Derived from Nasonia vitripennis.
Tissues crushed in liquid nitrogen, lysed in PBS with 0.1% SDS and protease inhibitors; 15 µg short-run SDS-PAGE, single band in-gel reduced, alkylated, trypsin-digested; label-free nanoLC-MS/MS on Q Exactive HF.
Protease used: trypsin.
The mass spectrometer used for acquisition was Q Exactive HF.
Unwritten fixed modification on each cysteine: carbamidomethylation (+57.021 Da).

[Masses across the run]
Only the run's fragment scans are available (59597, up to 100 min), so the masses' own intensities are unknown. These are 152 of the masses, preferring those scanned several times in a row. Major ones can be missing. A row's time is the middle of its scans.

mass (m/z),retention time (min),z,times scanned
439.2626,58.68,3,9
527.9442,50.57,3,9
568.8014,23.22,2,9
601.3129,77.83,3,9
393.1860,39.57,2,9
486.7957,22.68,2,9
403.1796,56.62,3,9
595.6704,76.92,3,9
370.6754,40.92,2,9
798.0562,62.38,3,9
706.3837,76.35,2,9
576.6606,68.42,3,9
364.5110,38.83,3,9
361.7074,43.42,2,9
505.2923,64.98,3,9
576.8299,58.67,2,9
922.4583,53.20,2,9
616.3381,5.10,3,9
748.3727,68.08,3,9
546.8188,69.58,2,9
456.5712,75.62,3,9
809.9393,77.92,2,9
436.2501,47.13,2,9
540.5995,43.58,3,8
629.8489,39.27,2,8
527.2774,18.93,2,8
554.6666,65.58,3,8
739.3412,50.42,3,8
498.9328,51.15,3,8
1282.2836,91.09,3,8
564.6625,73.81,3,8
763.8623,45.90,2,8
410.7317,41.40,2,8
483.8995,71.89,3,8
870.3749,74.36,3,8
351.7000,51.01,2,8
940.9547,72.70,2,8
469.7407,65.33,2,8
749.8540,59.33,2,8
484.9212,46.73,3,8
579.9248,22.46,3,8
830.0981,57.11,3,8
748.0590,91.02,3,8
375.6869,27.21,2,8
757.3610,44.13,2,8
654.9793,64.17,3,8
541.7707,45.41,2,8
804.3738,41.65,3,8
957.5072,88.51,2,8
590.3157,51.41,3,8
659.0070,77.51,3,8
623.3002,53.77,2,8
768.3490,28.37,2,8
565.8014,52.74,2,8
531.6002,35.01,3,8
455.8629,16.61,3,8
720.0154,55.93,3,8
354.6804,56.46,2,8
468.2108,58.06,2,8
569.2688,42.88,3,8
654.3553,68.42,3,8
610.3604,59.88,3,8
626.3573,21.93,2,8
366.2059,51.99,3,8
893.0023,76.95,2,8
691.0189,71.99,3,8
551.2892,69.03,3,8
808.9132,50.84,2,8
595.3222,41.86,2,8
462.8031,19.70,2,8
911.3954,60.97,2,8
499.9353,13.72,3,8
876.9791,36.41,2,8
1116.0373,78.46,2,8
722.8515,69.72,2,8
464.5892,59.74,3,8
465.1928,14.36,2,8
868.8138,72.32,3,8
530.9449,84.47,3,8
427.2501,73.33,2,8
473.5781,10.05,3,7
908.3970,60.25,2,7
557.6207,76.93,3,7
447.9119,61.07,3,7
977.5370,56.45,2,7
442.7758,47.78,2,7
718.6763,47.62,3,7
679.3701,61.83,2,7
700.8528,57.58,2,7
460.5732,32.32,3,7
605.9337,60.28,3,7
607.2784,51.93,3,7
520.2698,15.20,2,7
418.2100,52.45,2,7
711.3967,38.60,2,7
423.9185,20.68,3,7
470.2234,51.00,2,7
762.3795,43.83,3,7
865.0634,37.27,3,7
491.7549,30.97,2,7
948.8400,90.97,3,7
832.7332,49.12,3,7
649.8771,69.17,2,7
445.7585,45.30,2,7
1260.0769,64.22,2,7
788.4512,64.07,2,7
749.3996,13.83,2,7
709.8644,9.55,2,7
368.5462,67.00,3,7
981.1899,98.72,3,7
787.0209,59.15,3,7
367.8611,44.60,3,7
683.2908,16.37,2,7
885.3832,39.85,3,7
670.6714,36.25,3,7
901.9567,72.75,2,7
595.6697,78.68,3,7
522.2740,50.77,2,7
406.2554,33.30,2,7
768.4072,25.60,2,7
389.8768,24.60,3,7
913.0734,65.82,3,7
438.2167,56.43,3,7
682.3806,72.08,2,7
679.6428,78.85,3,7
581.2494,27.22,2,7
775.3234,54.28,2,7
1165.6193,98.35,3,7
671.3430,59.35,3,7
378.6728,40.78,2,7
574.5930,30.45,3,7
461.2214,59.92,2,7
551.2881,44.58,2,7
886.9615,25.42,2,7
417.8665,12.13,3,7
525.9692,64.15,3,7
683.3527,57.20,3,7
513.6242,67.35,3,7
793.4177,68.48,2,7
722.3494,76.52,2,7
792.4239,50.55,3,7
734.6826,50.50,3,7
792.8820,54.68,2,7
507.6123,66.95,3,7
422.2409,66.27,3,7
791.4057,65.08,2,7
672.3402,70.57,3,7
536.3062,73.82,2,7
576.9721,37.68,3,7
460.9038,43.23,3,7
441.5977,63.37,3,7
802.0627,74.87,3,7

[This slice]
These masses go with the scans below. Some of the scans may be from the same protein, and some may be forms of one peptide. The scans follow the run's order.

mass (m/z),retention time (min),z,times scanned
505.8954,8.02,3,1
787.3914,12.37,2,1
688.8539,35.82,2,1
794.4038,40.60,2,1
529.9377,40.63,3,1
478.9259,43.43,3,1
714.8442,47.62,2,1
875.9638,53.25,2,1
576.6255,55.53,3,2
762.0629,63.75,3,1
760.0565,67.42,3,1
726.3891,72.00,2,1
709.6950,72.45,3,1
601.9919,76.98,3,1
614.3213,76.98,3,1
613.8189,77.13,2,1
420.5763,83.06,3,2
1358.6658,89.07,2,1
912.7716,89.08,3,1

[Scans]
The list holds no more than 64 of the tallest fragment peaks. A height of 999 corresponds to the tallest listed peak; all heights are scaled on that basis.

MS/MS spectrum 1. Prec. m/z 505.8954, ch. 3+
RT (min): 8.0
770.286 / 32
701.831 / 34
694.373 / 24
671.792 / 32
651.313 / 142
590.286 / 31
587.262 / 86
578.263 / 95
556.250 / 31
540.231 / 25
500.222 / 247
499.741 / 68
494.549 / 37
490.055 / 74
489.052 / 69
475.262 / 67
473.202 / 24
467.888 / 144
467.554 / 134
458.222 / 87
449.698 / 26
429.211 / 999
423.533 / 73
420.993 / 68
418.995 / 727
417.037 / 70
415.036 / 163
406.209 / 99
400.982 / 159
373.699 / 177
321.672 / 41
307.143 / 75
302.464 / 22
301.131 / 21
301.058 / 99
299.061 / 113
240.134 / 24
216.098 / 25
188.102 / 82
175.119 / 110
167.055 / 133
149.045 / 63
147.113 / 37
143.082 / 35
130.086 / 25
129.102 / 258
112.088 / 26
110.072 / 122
Matched peaks: 175.119 (y1), 475.262 (y4), 590.286 (y5), 373.699 (y6(2+)), 499.741 (y8(2+)), 429.211 (y10(3+)), 467.554 (y11(3+)), 770.286 (b6), 500.222 (prec-NH3(3+)), 110.072 (immonium H), 112.088 (immonium R-NH3), 467.888 (y11(3+) 13C)
Interpretation: DDMRHDRDSVNR
Assignment confidence: 90%
Source protein: RRM domain-containing protein (A0A7M7QID9)

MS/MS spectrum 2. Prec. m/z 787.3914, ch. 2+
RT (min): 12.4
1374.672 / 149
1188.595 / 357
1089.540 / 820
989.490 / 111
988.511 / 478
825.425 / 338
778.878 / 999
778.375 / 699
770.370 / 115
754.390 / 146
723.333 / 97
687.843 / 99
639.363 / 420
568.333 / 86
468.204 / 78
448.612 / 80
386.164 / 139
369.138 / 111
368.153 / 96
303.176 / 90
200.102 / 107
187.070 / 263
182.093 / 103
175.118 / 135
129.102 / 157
Matched peaks: 175.118 (y1), 303.176 (y2), 568.333 (y4), 639.363 (y5), 754.390 (y6), 825.425 (y7), 988.511 (y8), 1089.540 (y9), 1188.595 (y10), 1374.672 (y12), 687.843 (y12(2+)), 200.102 (b2), 386.164 (b4), 182.093 (b2-H2O), 368.153 (b4-H2O), 369.138 (b4-NH3), 468.204 (b5-NH3), 778.375 (prec-H2O(2+)), 778.878 (prec-NH3(2+)), 187.070 (GE internal)
Interpretation: QAGEVTYADAHKQR
Assignment confidence: 99%
Source protein: RRM domain-containing protein (A0A7M7QID9)

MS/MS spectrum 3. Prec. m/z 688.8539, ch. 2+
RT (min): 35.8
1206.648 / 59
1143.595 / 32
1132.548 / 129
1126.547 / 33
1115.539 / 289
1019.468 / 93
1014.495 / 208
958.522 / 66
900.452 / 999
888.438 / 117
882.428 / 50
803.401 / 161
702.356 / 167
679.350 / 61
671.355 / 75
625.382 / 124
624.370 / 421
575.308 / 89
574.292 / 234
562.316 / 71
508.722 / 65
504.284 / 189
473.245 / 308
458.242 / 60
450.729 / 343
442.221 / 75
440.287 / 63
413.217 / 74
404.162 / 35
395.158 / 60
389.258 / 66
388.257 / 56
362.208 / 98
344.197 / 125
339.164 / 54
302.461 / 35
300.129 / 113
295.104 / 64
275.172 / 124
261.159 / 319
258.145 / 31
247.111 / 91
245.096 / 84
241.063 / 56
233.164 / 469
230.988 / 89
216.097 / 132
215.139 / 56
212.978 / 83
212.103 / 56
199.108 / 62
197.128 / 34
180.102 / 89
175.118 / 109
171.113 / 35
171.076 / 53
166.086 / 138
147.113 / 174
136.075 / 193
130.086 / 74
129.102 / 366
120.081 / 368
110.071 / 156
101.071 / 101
Matched peaks: 175.118 (y1), 473.245 (y4), 574.292 (y5), 702.356 (y6), 803.401 (y7), 900.452 (y8), 450.729 (y8(2+)), 1014.495 (y9), 1115.539 (y10), 261.159 (b2), 362.208 (b3), 442.221 (y8-NH3(2+)), 344.197 (b3-H2O), 458.242 (b4-H2O), 233.164 (a2), 679.350 (prec-H2O(2+)), 171.113 (PT-CO internal), 197.128 (LT-H2O internal), 199.108 (PT internal), 212.103 (NP internal), 215.139 (LT internal), 216.097 (TN internal), 101.071 (immonium Q), 120.081 (immonium F)
Interpretation: FLTNPTQTPNSR picked at isotope +1
Assignment confidence: 99%
Source protein: TOG domain-containing protein (A0A7M7QJL2)

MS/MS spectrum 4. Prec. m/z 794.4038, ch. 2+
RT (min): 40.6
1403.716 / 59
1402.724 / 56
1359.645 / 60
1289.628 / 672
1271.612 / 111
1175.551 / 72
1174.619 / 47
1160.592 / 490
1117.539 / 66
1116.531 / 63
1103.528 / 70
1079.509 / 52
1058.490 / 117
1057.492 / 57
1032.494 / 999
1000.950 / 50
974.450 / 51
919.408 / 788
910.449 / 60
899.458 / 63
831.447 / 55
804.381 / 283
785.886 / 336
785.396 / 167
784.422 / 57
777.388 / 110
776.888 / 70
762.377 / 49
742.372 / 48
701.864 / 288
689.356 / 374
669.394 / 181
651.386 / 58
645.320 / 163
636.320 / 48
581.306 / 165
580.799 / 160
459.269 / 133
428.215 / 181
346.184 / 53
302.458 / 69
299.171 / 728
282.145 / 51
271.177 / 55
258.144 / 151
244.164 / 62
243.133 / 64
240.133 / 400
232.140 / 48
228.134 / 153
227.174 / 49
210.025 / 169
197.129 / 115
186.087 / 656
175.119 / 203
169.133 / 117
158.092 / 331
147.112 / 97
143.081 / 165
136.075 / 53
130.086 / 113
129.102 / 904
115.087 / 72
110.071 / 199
Matched peaks: 175.119 (y1), 232.140 (y2), 346.184 (y3), 459.269 (y4), 689.356 (y6), 804.381 (y7), 919.408 (y8), 1032.494 (y9), 1160.592 (y10), 580.799 (y10(2+)), 1289.628 (y11), 645.320 (y11(2+)), 1402.724 (y12), 701.864 (y12(2+)), 186.087 (b2), 299.171 (b3), 428.215 (b4), 669.394 (b6), 784.422 (b7), 899.458 (b8), 1271.612 (y11-H2O), 636.320 (y11-H2O(2+)), 282.145 (b3-NH3), 651.386 (b6-H2O), 158.092 (a2), 271.177 (a3), 785.396 (prec-H2O(2+)), 785.886 (prec-NH3(2+)), 228.134 (LN internal), 240.133 (EK-H2O internal), 243.133 (IE internal), 258.144 (EK internal), 581.306 (y10(2+) 13C), 1403.716 (y12 13C)
Interpretation: NAIEKLDDTELNGR
Assignment confidence: 99%
Source protein: RRM domain-containing protein (A0A7M7QID9)

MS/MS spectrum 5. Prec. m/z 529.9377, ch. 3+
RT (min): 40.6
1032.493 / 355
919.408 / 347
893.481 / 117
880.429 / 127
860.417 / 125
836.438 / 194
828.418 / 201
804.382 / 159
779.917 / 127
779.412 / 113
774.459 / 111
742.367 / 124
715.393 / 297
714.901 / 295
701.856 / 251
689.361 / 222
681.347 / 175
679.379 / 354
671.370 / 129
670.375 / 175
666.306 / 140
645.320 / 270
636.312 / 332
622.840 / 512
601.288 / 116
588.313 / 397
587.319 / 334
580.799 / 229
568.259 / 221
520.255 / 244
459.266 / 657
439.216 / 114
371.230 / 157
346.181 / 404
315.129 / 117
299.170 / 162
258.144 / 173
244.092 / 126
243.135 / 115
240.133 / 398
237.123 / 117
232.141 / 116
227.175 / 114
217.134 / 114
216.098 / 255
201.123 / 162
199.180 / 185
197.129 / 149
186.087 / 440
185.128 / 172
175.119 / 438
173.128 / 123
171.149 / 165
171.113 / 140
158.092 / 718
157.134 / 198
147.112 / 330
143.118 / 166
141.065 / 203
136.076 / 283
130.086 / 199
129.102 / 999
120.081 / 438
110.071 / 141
Same neutral mass as scan 4, in a different charge state and at about the same time. Recurring here: that scan's y4, y6, y7, y8, y9, y10(2+), y11(2+) and y12(2+).
Matched peaks: 175.119 (y1), 232.141 (y2), 346.181 (y3), 459.266 (y4), 588.313 (y5), 689.361 (y6), 804.382 (y7), 919.408 (y8), 1032.493 (y9), 580.799 (y10(2+)), 645.320 (y11(2+)), 701.856 (y12(2+)), 186.087 (b2), 299.170 (b3), 636.312 (y11-H2O(2+)), 158.092 (a2), 371.230 (IEK internal)
Interpretation: NAIEKLDDTELNGR
Assignment confidence: 99%
Source protein: RRM domain-containing protein (A0A7M7QID9)

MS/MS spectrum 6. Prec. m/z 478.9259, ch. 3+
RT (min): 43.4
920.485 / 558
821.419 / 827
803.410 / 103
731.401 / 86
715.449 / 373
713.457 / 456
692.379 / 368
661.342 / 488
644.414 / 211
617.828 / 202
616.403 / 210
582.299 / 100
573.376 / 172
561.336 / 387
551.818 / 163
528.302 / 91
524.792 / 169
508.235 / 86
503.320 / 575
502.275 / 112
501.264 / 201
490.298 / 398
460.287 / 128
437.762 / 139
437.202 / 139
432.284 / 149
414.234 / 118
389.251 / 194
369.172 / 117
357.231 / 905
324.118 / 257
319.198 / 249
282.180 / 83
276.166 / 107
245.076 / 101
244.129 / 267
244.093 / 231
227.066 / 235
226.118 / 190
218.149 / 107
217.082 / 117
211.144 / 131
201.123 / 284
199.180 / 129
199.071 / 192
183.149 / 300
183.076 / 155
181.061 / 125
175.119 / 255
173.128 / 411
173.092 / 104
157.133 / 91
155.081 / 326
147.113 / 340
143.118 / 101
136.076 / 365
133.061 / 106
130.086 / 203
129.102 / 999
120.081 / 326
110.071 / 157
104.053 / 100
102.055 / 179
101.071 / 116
Matched peaks: 175.119 (y1), 276.166 (y2), 389.251 (y3), 490.298 (y4), 561.336 (y5), 692.379 (y6), 821.419 (y7), 920.485 (y8), 524.792 (y9(2+)), 617.828 (y11(2+)), 661.342 (y12(2+)), 201.123 (b2), 803.410 (y7-H2O), 369.172 (b4-H2O), 173.128 (a2), 414.234 (ADKV internal), 102.055 (immonium E), 104.053 (immonium M)
Interpretation: LSADKVEMATLTR
Assignment confidence: 99%
Source protein: Proteasome subunit alpha type (A0A7M7QWT6)

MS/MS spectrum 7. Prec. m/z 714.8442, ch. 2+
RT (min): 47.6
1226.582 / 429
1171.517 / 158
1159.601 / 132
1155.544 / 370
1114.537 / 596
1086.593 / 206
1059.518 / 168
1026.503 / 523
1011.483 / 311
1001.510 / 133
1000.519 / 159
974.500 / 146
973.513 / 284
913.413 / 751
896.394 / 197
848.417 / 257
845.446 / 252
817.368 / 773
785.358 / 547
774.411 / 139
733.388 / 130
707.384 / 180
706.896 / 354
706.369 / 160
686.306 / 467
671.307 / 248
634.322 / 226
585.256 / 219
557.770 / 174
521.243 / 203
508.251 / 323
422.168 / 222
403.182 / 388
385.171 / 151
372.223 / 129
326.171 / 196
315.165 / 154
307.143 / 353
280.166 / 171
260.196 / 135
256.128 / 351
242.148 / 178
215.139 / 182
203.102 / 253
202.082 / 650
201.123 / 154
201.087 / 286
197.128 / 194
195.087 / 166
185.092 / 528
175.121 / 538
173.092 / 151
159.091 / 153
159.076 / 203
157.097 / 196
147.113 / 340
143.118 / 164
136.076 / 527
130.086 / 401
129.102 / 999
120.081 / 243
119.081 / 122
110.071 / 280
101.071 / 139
Matched peaks: 175.121 (y1), 508.251 (y4), 671.307 (y5), 785.358 (y6), 913.413 (y7), 1026.503 (y8), 1155.544 (y9), 1226.582 (y10), 203.102 (b2), 403.182 (b4), 896.394 (y7-NH3), 185.092 (b2-H2O), 256.128 (b3-H2O), 385.171 (b4-H2O), 101.071 (immonium Q), 120.081 (immonium F), 136.076 (immonium Y)
Interpretation: TTAEIQNYGFER
Assignment confidence: 99%
Source protein: TOG domain-containing protein (A0A7M7QJL2)

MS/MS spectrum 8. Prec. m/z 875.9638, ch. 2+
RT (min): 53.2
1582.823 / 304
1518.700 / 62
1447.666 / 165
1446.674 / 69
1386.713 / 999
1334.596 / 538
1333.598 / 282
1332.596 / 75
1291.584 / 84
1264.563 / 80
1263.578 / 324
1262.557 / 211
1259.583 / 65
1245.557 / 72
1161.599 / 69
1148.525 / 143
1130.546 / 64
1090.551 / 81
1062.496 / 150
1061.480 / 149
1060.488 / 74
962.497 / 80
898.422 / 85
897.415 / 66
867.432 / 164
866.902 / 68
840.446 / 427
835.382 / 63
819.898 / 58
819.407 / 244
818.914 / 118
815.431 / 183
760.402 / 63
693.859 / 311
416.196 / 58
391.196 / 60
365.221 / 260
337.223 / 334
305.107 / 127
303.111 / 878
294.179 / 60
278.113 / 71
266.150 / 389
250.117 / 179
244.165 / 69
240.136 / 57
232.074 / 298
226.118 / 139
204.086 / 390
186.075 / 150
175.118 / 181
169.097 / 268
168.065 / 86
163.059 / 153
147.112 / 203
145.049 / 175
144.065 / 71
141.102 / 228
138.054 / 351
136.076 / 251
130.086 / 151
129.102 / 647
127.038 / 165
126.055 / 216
Matched peaks: 175.118 (y1), 815.431 (y8), 962.497 (y9), 1090.551 (y10), 1161.599 (y11), 1386.713 (y13), 693.859 (y13(2+)), 1582.823 (y15), 840.446 (y16(2+)), 169.097 (b2), 266.150 (b3), 365.221 (b4), 141.102 (a2), 337.223 (a4), 294.179 (PPV internal)
Interpretation: APPVPQAQFGNPATVTR
Assignment confidence: 99%
Source protein: TOG domain-containing protein (A0A7M7QJL2)
Probably co-isolated: CAAIANSYYTCAINR, charge 2, m/z 874.40; its peaks: 232.074 (b2), 303.111 (b3), 416.196 (b4), 1060.488 (y8), 1332.596 (y11)

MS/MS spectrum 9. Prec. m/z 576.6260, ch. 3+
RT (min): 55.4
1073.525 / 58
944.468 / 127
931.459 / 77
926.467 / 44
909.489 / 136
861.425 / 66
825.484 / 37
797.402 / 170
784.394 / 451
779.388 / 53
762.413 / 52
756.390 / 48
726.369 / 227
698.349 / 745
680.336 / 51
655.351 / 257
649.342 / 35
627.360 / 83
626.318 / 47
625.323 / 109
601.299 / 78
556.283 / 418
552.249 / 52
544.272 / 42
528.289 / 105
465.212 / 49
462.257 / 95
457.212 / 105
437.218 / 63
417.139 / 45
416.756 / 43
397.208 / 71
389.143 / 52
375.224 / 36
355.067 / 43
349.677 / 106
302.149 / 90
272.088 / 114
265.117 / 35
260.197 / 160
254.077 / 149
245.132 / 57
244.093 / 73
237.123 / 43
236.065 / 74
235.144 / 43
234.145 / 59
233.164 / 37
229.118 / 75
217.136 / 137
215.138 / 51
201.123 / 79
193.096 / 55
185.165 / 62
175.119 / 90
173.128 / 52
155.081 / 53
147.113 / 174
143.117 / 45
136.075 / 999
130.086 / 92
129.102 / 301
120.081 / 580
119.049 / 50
Matched peaks: 147.113 (y1), 260.197 (y2), 375.224 (y3), 462.257 (y4), 625.323 (y5), 726.369 (y6), 797.402 (y7), 944.468 (y8), 1073.525 (y9), 457.212 (b4), 556.283 (b5), 655.351 (b6), 784.394 (b7), 931.459 (b8), 129.102 (y1-H2O), 130.086 (y1-NH3), 779.388 (y7-H2O), 926.467 (y8-H2O), 528.289 (a5), 627.360 (a6), 201.123 (VE-CO internal), 229.118 (VE internal), 237.123 (TY-CO internal), 244.093 (NE internal), 265.117 (TY internal), 120.081 (immonium F), 136.075 (immonium Y)
Interpretation: RNEGVVEFATYSDLK
Assignment confidence: 99%
Source protein: RRM domain-containing protein (A0A7M7QID9)

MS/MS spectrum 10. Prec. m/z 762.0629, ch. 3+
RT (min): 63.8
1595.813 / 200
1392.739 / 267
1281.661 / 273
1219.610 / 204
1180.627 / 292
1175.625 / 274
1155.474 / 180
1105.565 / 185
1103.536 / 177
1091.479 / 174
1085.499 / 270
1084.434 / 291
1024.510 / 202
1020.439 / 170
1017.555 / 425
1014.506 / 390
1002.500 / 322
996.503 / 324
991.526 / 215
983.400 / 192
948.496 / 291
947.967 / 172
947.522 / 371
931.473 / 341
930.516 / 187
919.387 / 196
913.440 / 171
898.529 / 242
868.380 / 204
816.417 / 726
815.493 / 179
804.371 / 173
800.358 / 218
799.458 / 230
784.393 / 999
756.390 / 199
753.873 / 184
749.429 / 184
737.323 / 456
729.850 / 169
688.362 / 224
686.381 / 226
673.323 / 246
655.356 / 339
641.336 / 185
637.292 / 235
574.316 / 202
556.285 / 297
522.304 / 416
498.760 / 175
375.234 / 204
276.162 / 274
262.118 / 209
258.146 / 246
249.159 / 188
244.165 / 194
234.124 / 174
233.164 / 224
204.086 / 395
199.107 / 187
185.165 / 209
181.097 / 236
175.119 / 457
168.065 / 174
Matched peaks: 574.316 (y5), 815.493 (y7), 930.516 (y8), 1017.555 (y9), 1180.627 (y10), 1281.661 (y11), 641.336 (y11(2+)), 556.285 (b5), 655.356 (b6), 784.393 (b7), 931.473 (b8), 1002.500 (b9), 1103.536 (b10), 947.967 (b17(2+)), 258.146 (y2-H2O), 913.440 (b8-H2O)
Interpretation: RNEGVVEFATYSDLKNAIEK picked at isotope +1
Assignment confidence: 99%
Source protein: RRM domain-containing protein (A0A7M7QID9)

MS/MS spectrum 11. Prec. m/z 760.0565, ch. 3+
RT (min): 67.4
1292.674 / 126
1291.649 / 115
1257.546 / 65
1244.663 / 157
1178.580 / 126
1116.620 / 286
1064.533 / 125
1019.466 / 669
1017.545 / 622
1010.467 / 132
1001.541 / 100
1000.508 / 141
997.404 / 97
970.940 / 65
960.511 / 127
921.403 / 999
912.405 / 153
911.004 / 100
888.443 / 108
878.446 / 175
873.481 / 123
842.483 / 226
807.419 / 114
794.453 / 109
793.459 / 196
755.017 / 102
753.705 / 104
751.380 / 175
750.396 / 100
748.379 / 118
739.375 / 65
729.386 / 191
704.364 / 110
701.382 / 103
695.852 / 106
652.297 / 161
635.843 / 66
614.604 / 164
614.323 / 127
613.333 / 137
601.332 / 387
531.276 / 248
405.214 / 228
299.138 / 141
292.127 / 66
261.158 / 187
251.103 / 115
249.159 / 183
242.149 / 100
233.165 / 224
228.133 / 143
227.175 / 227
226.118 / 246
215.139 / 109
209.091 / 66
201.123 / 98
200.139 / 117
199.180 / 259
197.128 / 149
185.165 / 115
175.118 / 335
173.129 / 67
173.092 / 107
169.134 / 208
Matched peaks: 175.118 (y1), 601.332 (y5), 729.386 (y6), 842.483 (y7), 701.382 (y12-H2O(2+)), 750.396 (y13-NH3(2+)), 652.297 (b11-H2O(2+)), 878.446 (b15-NH3(2+)), 753.705 (prec-NH3(3+))
Interpretation: M[Oxidation]GHDFRPYISTIIQPTIDR picked at isotope +2
Assignment confidence: 60%
Alternative assignments: something else, 40%
Source protein: TOG domain-containing protein (A0A7M7QJL2), if the peptide is right

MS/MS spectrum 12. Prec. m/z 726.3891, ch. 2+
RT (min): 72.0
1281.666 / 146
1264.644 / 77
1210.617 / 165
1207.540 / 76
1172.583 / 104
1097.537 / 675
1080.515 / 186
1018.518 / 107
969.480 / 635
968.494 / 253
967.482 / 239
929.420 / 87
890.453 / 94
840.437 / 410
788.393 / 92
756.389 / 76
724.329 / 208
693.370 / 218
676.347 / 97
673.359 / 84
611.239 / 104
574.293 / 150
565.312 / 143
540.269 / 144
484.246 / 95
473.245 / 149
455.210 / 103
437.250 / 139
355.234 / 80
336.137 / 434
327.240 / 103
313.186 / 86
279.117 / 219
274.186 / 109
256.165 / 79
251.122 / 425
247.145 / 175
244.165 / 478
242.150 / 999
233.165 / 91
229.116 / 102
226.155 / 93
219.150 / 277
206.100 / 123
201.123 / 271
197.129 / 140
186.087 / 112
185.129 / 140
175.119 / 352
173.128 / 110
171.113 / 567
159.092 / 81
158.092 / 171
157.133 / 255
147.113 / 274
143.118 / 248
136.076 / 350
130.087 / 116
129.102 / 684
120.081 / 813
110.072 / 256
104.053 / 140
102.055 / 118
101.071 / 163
Matched peaks: 175.119 (y1), 274.186 (y2), 437.250 (y3), 565.312 (y4), 693.370 (y5), 840.437 (y6), 969.480 (y7), 1097.537 (y8), 1210.617 (y9), 1281.666 (y10), 171.113 (b2), 242.150 (b3), 355.234 (b4), 158.092 (y1-NH3), 676.347 (y5-NH3), 1080.515 (y8-NH3), 540.269 (y8-H2O(2+)), 143.118 (a2), 327.240 (a4), 157.133 (AL-CO internal), 185.129 (AL internal), 256.165 (AAL internal), 313.186 (ALQ internal), 101.071 (immonium Q), 102.055 (immonium E), 120.081 (immonium F), 136.076 (immonium Y)
Interpretation: VAALQEFQQYVR
Assignment confidence: 99%
Source protein: TOG domain-containing protein (A0A7M7QJL2)
Probably co-isolated: FVVDLDKNIDINDVTPNSR, charge 3, m/z 725.37; its peaks: 247.145 (b2), 473.245 (y4), 574.293 (y5), 673.359 (y6), 788.393 (y7)

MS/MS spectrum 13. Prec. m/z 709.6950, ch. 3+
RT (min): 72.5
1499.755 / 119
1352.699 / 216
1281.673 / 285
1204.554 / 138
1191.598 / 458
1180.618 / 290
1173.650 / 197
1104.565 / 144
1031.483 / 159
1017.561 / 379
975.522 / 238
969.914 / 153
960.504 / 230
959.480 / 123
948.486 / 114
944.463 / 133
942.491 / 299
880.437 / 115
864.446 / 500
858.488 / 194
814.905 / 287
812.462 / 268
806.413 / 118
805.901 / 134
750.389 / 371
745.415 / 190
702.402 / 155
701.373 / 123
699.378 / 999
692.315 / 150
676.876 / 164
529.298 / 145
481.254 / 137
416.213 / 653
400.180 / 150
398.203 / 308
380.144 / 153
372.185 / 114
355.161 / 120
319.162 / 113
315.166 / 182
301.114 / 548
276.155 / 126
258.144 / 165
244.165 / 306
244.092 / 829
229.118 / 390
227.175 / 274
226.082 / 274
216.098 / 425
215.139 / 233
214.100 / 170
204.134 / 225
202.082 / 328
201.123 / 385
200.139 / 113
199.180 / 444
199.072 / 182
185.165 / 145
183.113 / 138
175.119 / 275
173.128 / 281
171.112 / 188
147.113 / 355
Matched peaks: 147.113 (y1), 276.155 (y2), 1017.561 (y9), 1180.618 (y10), 1281.673 (y11), 1352.699 (y12), 1499.755 (y13), 750.389 (y13(2+)), 814.905 (y14(2+)), 864.446 (y15(2+)), 942.491 (y17(2+)), 244.092 (b2), 301.114 (b3), 400.180 (b4), 258.144 (y2-H2O), 805.901 (y14-H2O(2+)), 226.082 (b2-H2O), 216.098 (a2), 372.185 (a4)
Interpretation: NEGVVEFATYSDLKNAIEK
Assignment confidence: 99%
Source protein: RRM domain-containing protein (A0A7M7QID9)

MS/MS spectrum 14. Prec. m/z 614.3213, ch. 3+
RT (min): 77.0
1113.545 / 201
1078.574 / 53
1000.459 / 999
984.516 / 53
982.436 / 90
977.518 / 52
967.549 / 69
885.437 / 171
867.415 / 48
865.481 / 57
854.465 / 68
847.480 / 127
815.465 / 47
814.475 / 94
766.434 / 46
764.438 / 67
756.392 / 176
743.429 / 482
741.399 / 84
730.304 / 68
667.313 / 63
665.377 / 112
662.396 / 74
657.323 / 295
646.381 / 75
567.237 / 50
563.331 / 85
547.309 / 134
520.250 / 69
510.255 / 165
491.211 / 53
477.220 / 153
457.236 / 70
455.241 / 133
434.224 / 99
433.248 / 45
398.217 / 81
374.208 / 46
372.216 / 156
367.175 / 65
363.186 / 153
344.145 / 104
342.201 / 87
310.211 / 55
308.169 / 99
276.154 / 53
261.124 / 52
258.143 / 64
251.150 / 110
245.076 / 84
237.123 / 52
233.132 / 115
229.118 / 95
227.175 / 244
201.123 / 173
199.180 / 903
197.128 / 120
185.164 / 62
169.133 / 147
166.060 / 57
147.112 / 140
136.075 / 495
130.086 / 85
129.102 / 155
Matched peaks: 147.112 (y1), 276.154 (y2), 363.186 (y3), 510.255 (y4), 657.323 (y5), 756.392 (y6), 885.437 (y7), 1000.459 (y8), 1113.545 (y9), 129.102 (y1-H2O), 130.086 (y1-NH3), 258.143 (y2-H2O), 342.201 (LLD internal), 344.145 (DEV internal), 491.211 (DEVF internal)
Interpretation: RNTN[Deamidated]KLLDEVFFSEK
Assignment confidence: 45%
Alternative assignments: RN[Deamidated]TNKLLDEVFFSEK, 40%; something else, 15%
Source protein: Proteasome subunit alpha type (A0A7M7QWT6)

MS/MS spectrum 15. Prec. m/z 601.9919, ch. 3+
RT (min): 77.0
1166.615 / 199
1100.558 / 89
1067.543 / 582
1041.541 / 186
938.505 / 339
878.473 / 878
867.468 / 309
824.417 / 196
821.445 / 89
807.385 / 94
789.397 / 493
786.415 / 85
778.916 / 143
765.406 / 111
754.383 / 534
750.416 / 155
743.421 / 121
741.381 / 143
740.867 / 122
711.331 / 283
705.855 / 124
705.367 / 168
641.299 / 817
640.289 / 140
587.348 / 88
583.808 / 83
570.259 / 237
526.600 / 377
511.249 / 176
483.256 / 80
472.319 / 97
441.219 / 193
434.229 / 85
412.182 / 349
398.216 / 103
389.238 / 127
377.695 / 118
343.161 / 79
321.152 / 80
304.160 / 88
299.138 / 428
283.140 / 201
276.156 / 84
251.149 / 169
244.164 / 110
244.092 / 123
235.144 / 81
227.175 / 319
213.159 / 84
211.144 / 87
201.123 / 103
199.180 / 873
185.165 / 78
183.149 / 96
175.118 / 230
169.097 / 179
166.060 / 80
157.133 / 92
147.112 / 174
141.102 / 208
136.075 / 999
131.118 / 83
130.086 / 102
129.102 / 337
Matched peaks: 175.118 (y1), 304.160 (y2), 441.219 (y3), 570.259 (y4), 641.299 (y5), 321.152 (y5(2+)), 754.383 (y6), 377.695 (y6(2+)), 867.468 (y7), 938.505 (y8), 1067.543 (y9), 1166.615 (y10), 583.808 (y10(2+)), 740.867 (y13(2+)), 789.397 (y14(2+)), 526.600 (y14(3+)), 227.175 (b2), 199.180 (a2), 141.102 (PA-CO internal), 169.097 (PA internal), 183.149 (LP-CO internal), 211.144 (LP internal), 244.092 (NE internal), 283.140 (PAN internal), 343.161 (NEV internal), 412.182 (PANE internal), 511.249 (PANEV internal), 640.289 (PANEVE internal)
Interpretation: ILPANEVEALIAEHER
Assignment confidence: 99%
Source protein: Proteasome subunit alpha type (A0A7M7QWT6)

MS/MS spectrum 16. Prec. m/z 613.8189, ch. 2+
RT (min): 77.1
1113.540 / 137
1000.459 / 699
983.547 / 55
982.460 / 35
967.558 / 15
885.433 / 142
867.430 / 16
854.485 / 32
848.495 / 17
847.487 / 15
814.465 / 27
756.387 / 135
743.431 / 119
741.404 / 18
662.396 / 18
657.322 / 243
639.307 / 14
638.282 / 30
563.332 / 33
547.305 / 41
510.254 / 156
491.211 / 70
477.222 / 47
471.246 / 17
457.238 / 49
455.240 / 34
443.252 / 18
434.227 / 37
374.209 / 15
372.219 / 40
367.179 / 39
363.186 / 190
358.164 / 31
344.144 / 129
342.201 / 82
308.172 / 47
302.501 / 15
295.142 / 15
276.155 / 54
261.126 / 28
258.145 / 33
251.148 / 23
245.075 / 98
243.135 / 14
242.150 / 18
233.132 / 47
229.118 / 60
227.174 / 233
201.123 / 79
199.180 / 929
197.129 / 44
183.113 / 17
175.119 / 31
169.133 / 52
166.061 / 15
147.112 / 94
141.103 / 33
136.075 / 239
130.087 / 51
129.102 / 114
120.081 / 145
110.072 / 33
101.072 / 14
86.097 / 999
Matched peaks: 147.112 (y1), 276.155 (y2), 363.186 (y3), 510.254 (y4), 657.322 (y5), 756.387 (y6), 885.433 (y7), 1000.459 (y8), 1113.540 (y9), 227.174 (b2), 342.201 (b3), 471.246 (b4), 129.102 (y1-H2O), 130.087 (y1-NH3), 258.145 (y2-H2O), 639.307 (y5-H2O), 867.430 (y7-H2O), 199.180 (a2), 443.252 (a4), 201.123 (LD-CO internal), 229.118 (LD internal), 245.075 (DE internal), 295.142 (FF internal), 344.144 (DEV internal), 491.211 (DEVF internal), 86.097 (immonium L/I), 120.081 (immonium F)
Interpretation: LLDEVFFSEK
Assignment confidence: 99%
Source protein: Proteasome subunit alpha type (A0A7M7QWT6)

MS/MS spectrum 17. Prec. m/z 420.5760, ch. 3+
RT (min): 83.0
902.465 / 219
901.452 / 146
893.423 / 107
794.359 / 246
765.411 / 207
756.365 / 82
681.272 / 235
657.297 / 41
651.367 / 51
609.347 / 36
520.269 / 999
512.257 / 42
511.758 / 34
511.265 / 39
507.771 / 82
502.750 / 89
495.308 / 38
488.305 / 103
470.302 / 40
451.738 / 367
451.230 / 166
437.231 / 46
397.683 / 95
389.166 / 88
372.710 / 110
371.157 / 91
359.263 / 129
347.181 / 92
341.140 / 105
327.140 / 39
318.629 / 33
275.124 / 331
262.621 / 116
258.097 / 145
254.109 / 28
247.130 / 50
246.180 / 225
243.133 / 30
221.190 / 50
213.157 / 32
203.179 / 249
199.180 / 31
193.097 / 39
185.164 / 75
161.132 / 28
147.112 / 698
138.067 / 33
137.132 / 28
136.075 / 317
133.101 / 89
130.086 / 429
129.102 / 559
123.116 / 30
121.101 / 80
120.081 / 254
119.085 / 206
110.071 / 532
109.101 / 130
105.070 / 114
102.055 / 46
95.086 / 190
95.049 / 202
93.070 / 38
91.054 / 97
Matched peaks: 147.112 (y1), 246.180 (y2), 359.263 (y3), 901.452 (b7), 451.230 (b7(2+)), 507.771 (b8(2+)), 129.102 (y1-H2O), 130.086 (y1-NH3), 193.097 (b3-NH3(2+)), 102.055 (immonium E)
Interpretation: KCLEEQIIVK
Assignment confidence: 65%
Alternative assignments: something else, 35%
Source protein: DNA-directed DNA polymerase (A0A7M7T6C4), if the peptide is right

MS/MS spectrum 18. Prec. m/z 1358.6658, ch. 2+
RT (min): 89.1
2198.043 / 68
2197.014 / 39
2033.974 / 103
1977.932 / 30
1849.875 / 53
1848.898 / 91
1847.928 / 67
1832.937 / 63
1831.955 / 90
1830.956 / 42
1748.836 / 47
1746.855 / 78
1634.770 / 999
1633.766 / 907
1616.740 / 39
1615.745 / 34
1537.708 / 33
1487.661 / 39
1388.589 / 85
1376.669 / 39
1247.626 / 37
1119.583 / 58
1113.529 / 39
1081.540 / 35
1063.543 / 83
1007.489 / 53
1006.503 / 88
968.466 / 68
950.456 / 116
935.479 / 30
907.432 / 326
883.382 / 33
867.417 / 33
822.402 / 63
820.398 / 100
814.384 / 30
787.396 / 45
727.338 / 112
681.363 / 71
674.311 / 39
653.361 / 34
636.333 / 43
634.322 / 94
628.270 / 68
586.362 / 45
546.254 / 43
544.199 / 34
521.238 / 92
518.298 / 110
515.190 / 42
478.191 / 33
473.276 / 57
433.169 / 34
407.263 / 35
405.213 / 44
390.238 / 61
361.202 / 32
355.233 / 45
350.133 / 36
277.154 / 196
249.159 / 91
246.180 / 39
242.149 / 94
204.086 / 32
Matched peaks: 246.180 (y2), 361.202 (y3), 521.238 (y4), 634.322 (y5), 820.398 (y6), 907.432 (y7), 1006.503 (y8), 1119.583 (y9), 1247.626 (y10), 1376.669 (y11), 1633.766 (y13), 1746.855 (y14), 1847.928 (y15), 2033.974 (y17), 2197.014 (y18), 277.154 (b2), 390.238 (b3), 518.298 (b4), 681.363 (b5), 867.417 (b7), 968.466 (b8), 1081.540 (b9), 1615.745 (y13-H2O), 1616.740 (y13-NH3), 950.456 (b8-H2O), 1063.543 (b9-H2O), 249.159 (a2), 653.361 (a5), 242.149 (LQ internal), 350.133 (YGE internal), 355.233 (LLQ internal), 405.213 (LQY internal), 478.191 (QYGE internal), 515.190 (PCEQ internal), 628.270 (PCEQL internal), 727.338 (PCEQLV internal), 1634.770 (y13 13C)
Interpretation: YLLQYGETIPCEQLVSWLCDVK picked at isotope +2
Assignment confidence: 99%
Source protein: Proteasome subunit alpha type (A0A7M7QWT6)

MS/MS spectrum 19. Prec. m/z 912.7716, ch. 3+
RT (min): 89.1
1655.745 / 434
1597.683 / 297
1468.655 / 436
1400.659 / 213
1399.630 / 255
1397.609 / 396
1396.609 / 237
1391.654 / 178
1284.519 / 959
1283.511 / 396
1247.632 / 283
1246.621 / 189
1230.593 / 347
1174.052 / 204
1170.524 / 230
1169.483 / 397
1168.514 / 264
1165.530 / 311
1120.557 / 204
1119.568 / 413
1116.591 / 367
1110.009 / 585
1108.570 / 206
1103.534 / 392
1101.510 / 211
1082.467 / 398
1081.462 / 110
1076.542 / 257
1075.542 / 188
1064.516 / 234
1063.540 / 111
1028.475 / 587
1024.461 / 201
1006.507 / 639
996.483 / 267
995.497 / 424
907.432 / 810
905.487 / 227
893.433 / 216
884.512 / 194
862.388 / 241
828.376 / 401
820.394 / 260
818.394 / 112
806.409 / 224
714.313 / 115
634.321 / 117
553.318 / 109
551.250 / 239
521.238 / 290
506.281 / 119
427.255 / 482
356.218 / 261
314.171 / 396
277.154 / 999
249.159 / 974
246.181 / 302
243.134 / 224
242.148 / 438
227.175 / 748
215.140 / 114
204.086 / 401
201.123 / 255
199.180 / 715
Matched peaks: 246.181 (y2), 521.238 (y4), 634.321 (y5), 820.394 (y6), 907.432 (y7), 1006.507 (y8), 1119.568 (y9), 1247.632 (y10), 1655.745 (y13), 828.376 (y13(2+)), 1028.475 (y17(2+)), 1110.009 (y18(2+)), 1174.052 (y19(2+)), 1230.593 (y20(2+)), 277.154 (b2), 1165.530 (y19-NH3(2+)), 1063.540 (b9-H2O), 1064.516 (b9-NH3), 249.159 (a2)
Interpretation: YLLQYGETIPCEQLVSWLCDVK and a sodium ion in place of a proton (+21.982 Da), position not fixed by the fragments
Assignment confidence: 90%
Source protein: Proteasome subunit alpha type (A0A7M7QWT6)

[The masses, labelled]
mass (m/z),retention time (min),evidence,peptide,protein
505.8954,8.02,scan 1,DDMRHDRDSVNR,RRM domain-containing protein (A0A7M7QID9)
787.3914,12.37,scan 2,QAGEVTYADAHKQR,RRM domain-containing protein (A0A7M7QID9)
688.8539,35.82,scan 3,FLTNPTQTPNSR picked at isotope +1,TOG domain-containing protein (A0A7M7QJL2)
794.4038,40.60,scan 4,NAIEKLDDTELNGR,RRM domain-containing protein (A0A7M7QID9)
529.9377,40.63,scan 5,NAIEKLDDTELNGR,RRM domain-containing protein (A0A7M7QID9)
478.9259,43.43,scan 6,LSADKVEMATLTR,Proteasome subunit alpha type (A0A7M7QWT6)
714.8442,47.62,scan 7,TTAEIQNYGFER,TOG domain-containing protein (A0A7M7QJL2)
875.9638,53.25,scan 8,APPVPQAQFGNPATVTR,TOG domain-containing protein (A0A7M7QJL2)
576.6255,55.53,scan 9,RNEGVVEFATYSDLK,RRM domain-containing protein (A0A7M7QID9)
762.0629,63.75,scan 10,RNEGVVEFATYSDLKNAIEK picked at isotope +1,RRM domain-containing protein (A0A7M7QID9)
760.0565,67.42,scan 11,M[Oxidation]GHDFRPYISTIIQPTIDR picked at isotope +2 (uncertain),"TOG domain-containing protein (A0A7M7QJL2), if the peptide is right"
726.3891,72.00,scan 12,VAALQEFQQYVR,TOG domain-containing protein (A0A7M7QJL2)
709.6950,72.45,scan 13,NEGVVEFATYSDLKNAIEK,RRM domain-containing protein (A0A7M7QID9)
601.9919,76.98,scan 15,ILPANEVEALIAEHER,Proteasome subunit alpha type (A0A7M7QWT6)
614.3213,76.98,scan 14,RNTN[Deamidated]KLLDEVFFSEK (uncertain),Proteasome subunit alpha type (A0A7M7QWT6)
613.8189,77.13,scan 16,LLDEVFFSEK,Proteasome subunit alpha type (A0A7M7QWT6)
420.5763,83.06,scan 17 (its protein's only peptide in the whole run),KCLEEQIIVK (uncertain),"DNA-directed DNA polymerase (A0A7M7T6C4), if the peptide is right (rests on one peptide)"
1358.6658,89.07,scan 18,YLLQYGETIPCEQLVSWLCDVK picked at isotope +2,Proteasome subunit alpha type (A0A7M7QWT6)
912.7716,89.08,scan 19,"YLLQYGETIPCEQLVSWLCDVK, carrying a sodium ion in place of a proton (+21.982 Da) at an undetermined site",Proteasome subunit alpha type (A0A7M7QWT6)

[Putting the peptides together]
- Scans 1, 2, 4, 5, 9, 10 and 13: 6 peptides of RRM domain-containing protein (A0A7M7QID9). These scans cover residues 100-111 and 156-198 of its 365 residues.
- Scans 3, 7, 8 and 12: 4 peptides of TOG domain-containing protein (A0A7M7QJL2). These scans cover residues 275-291, 992-1003, 1140-1151 and 1256-1267 of its 1494 residues. Scan 11 may belong here too.
- Scans 6, 14, 15, 16, 18 and 19: 5 peptides of Proteasome subunit alpha type (A0A7M7QWT6). These scans cover residues 50-64, 97-118, 206-218 and 227-242 of its 257 residues.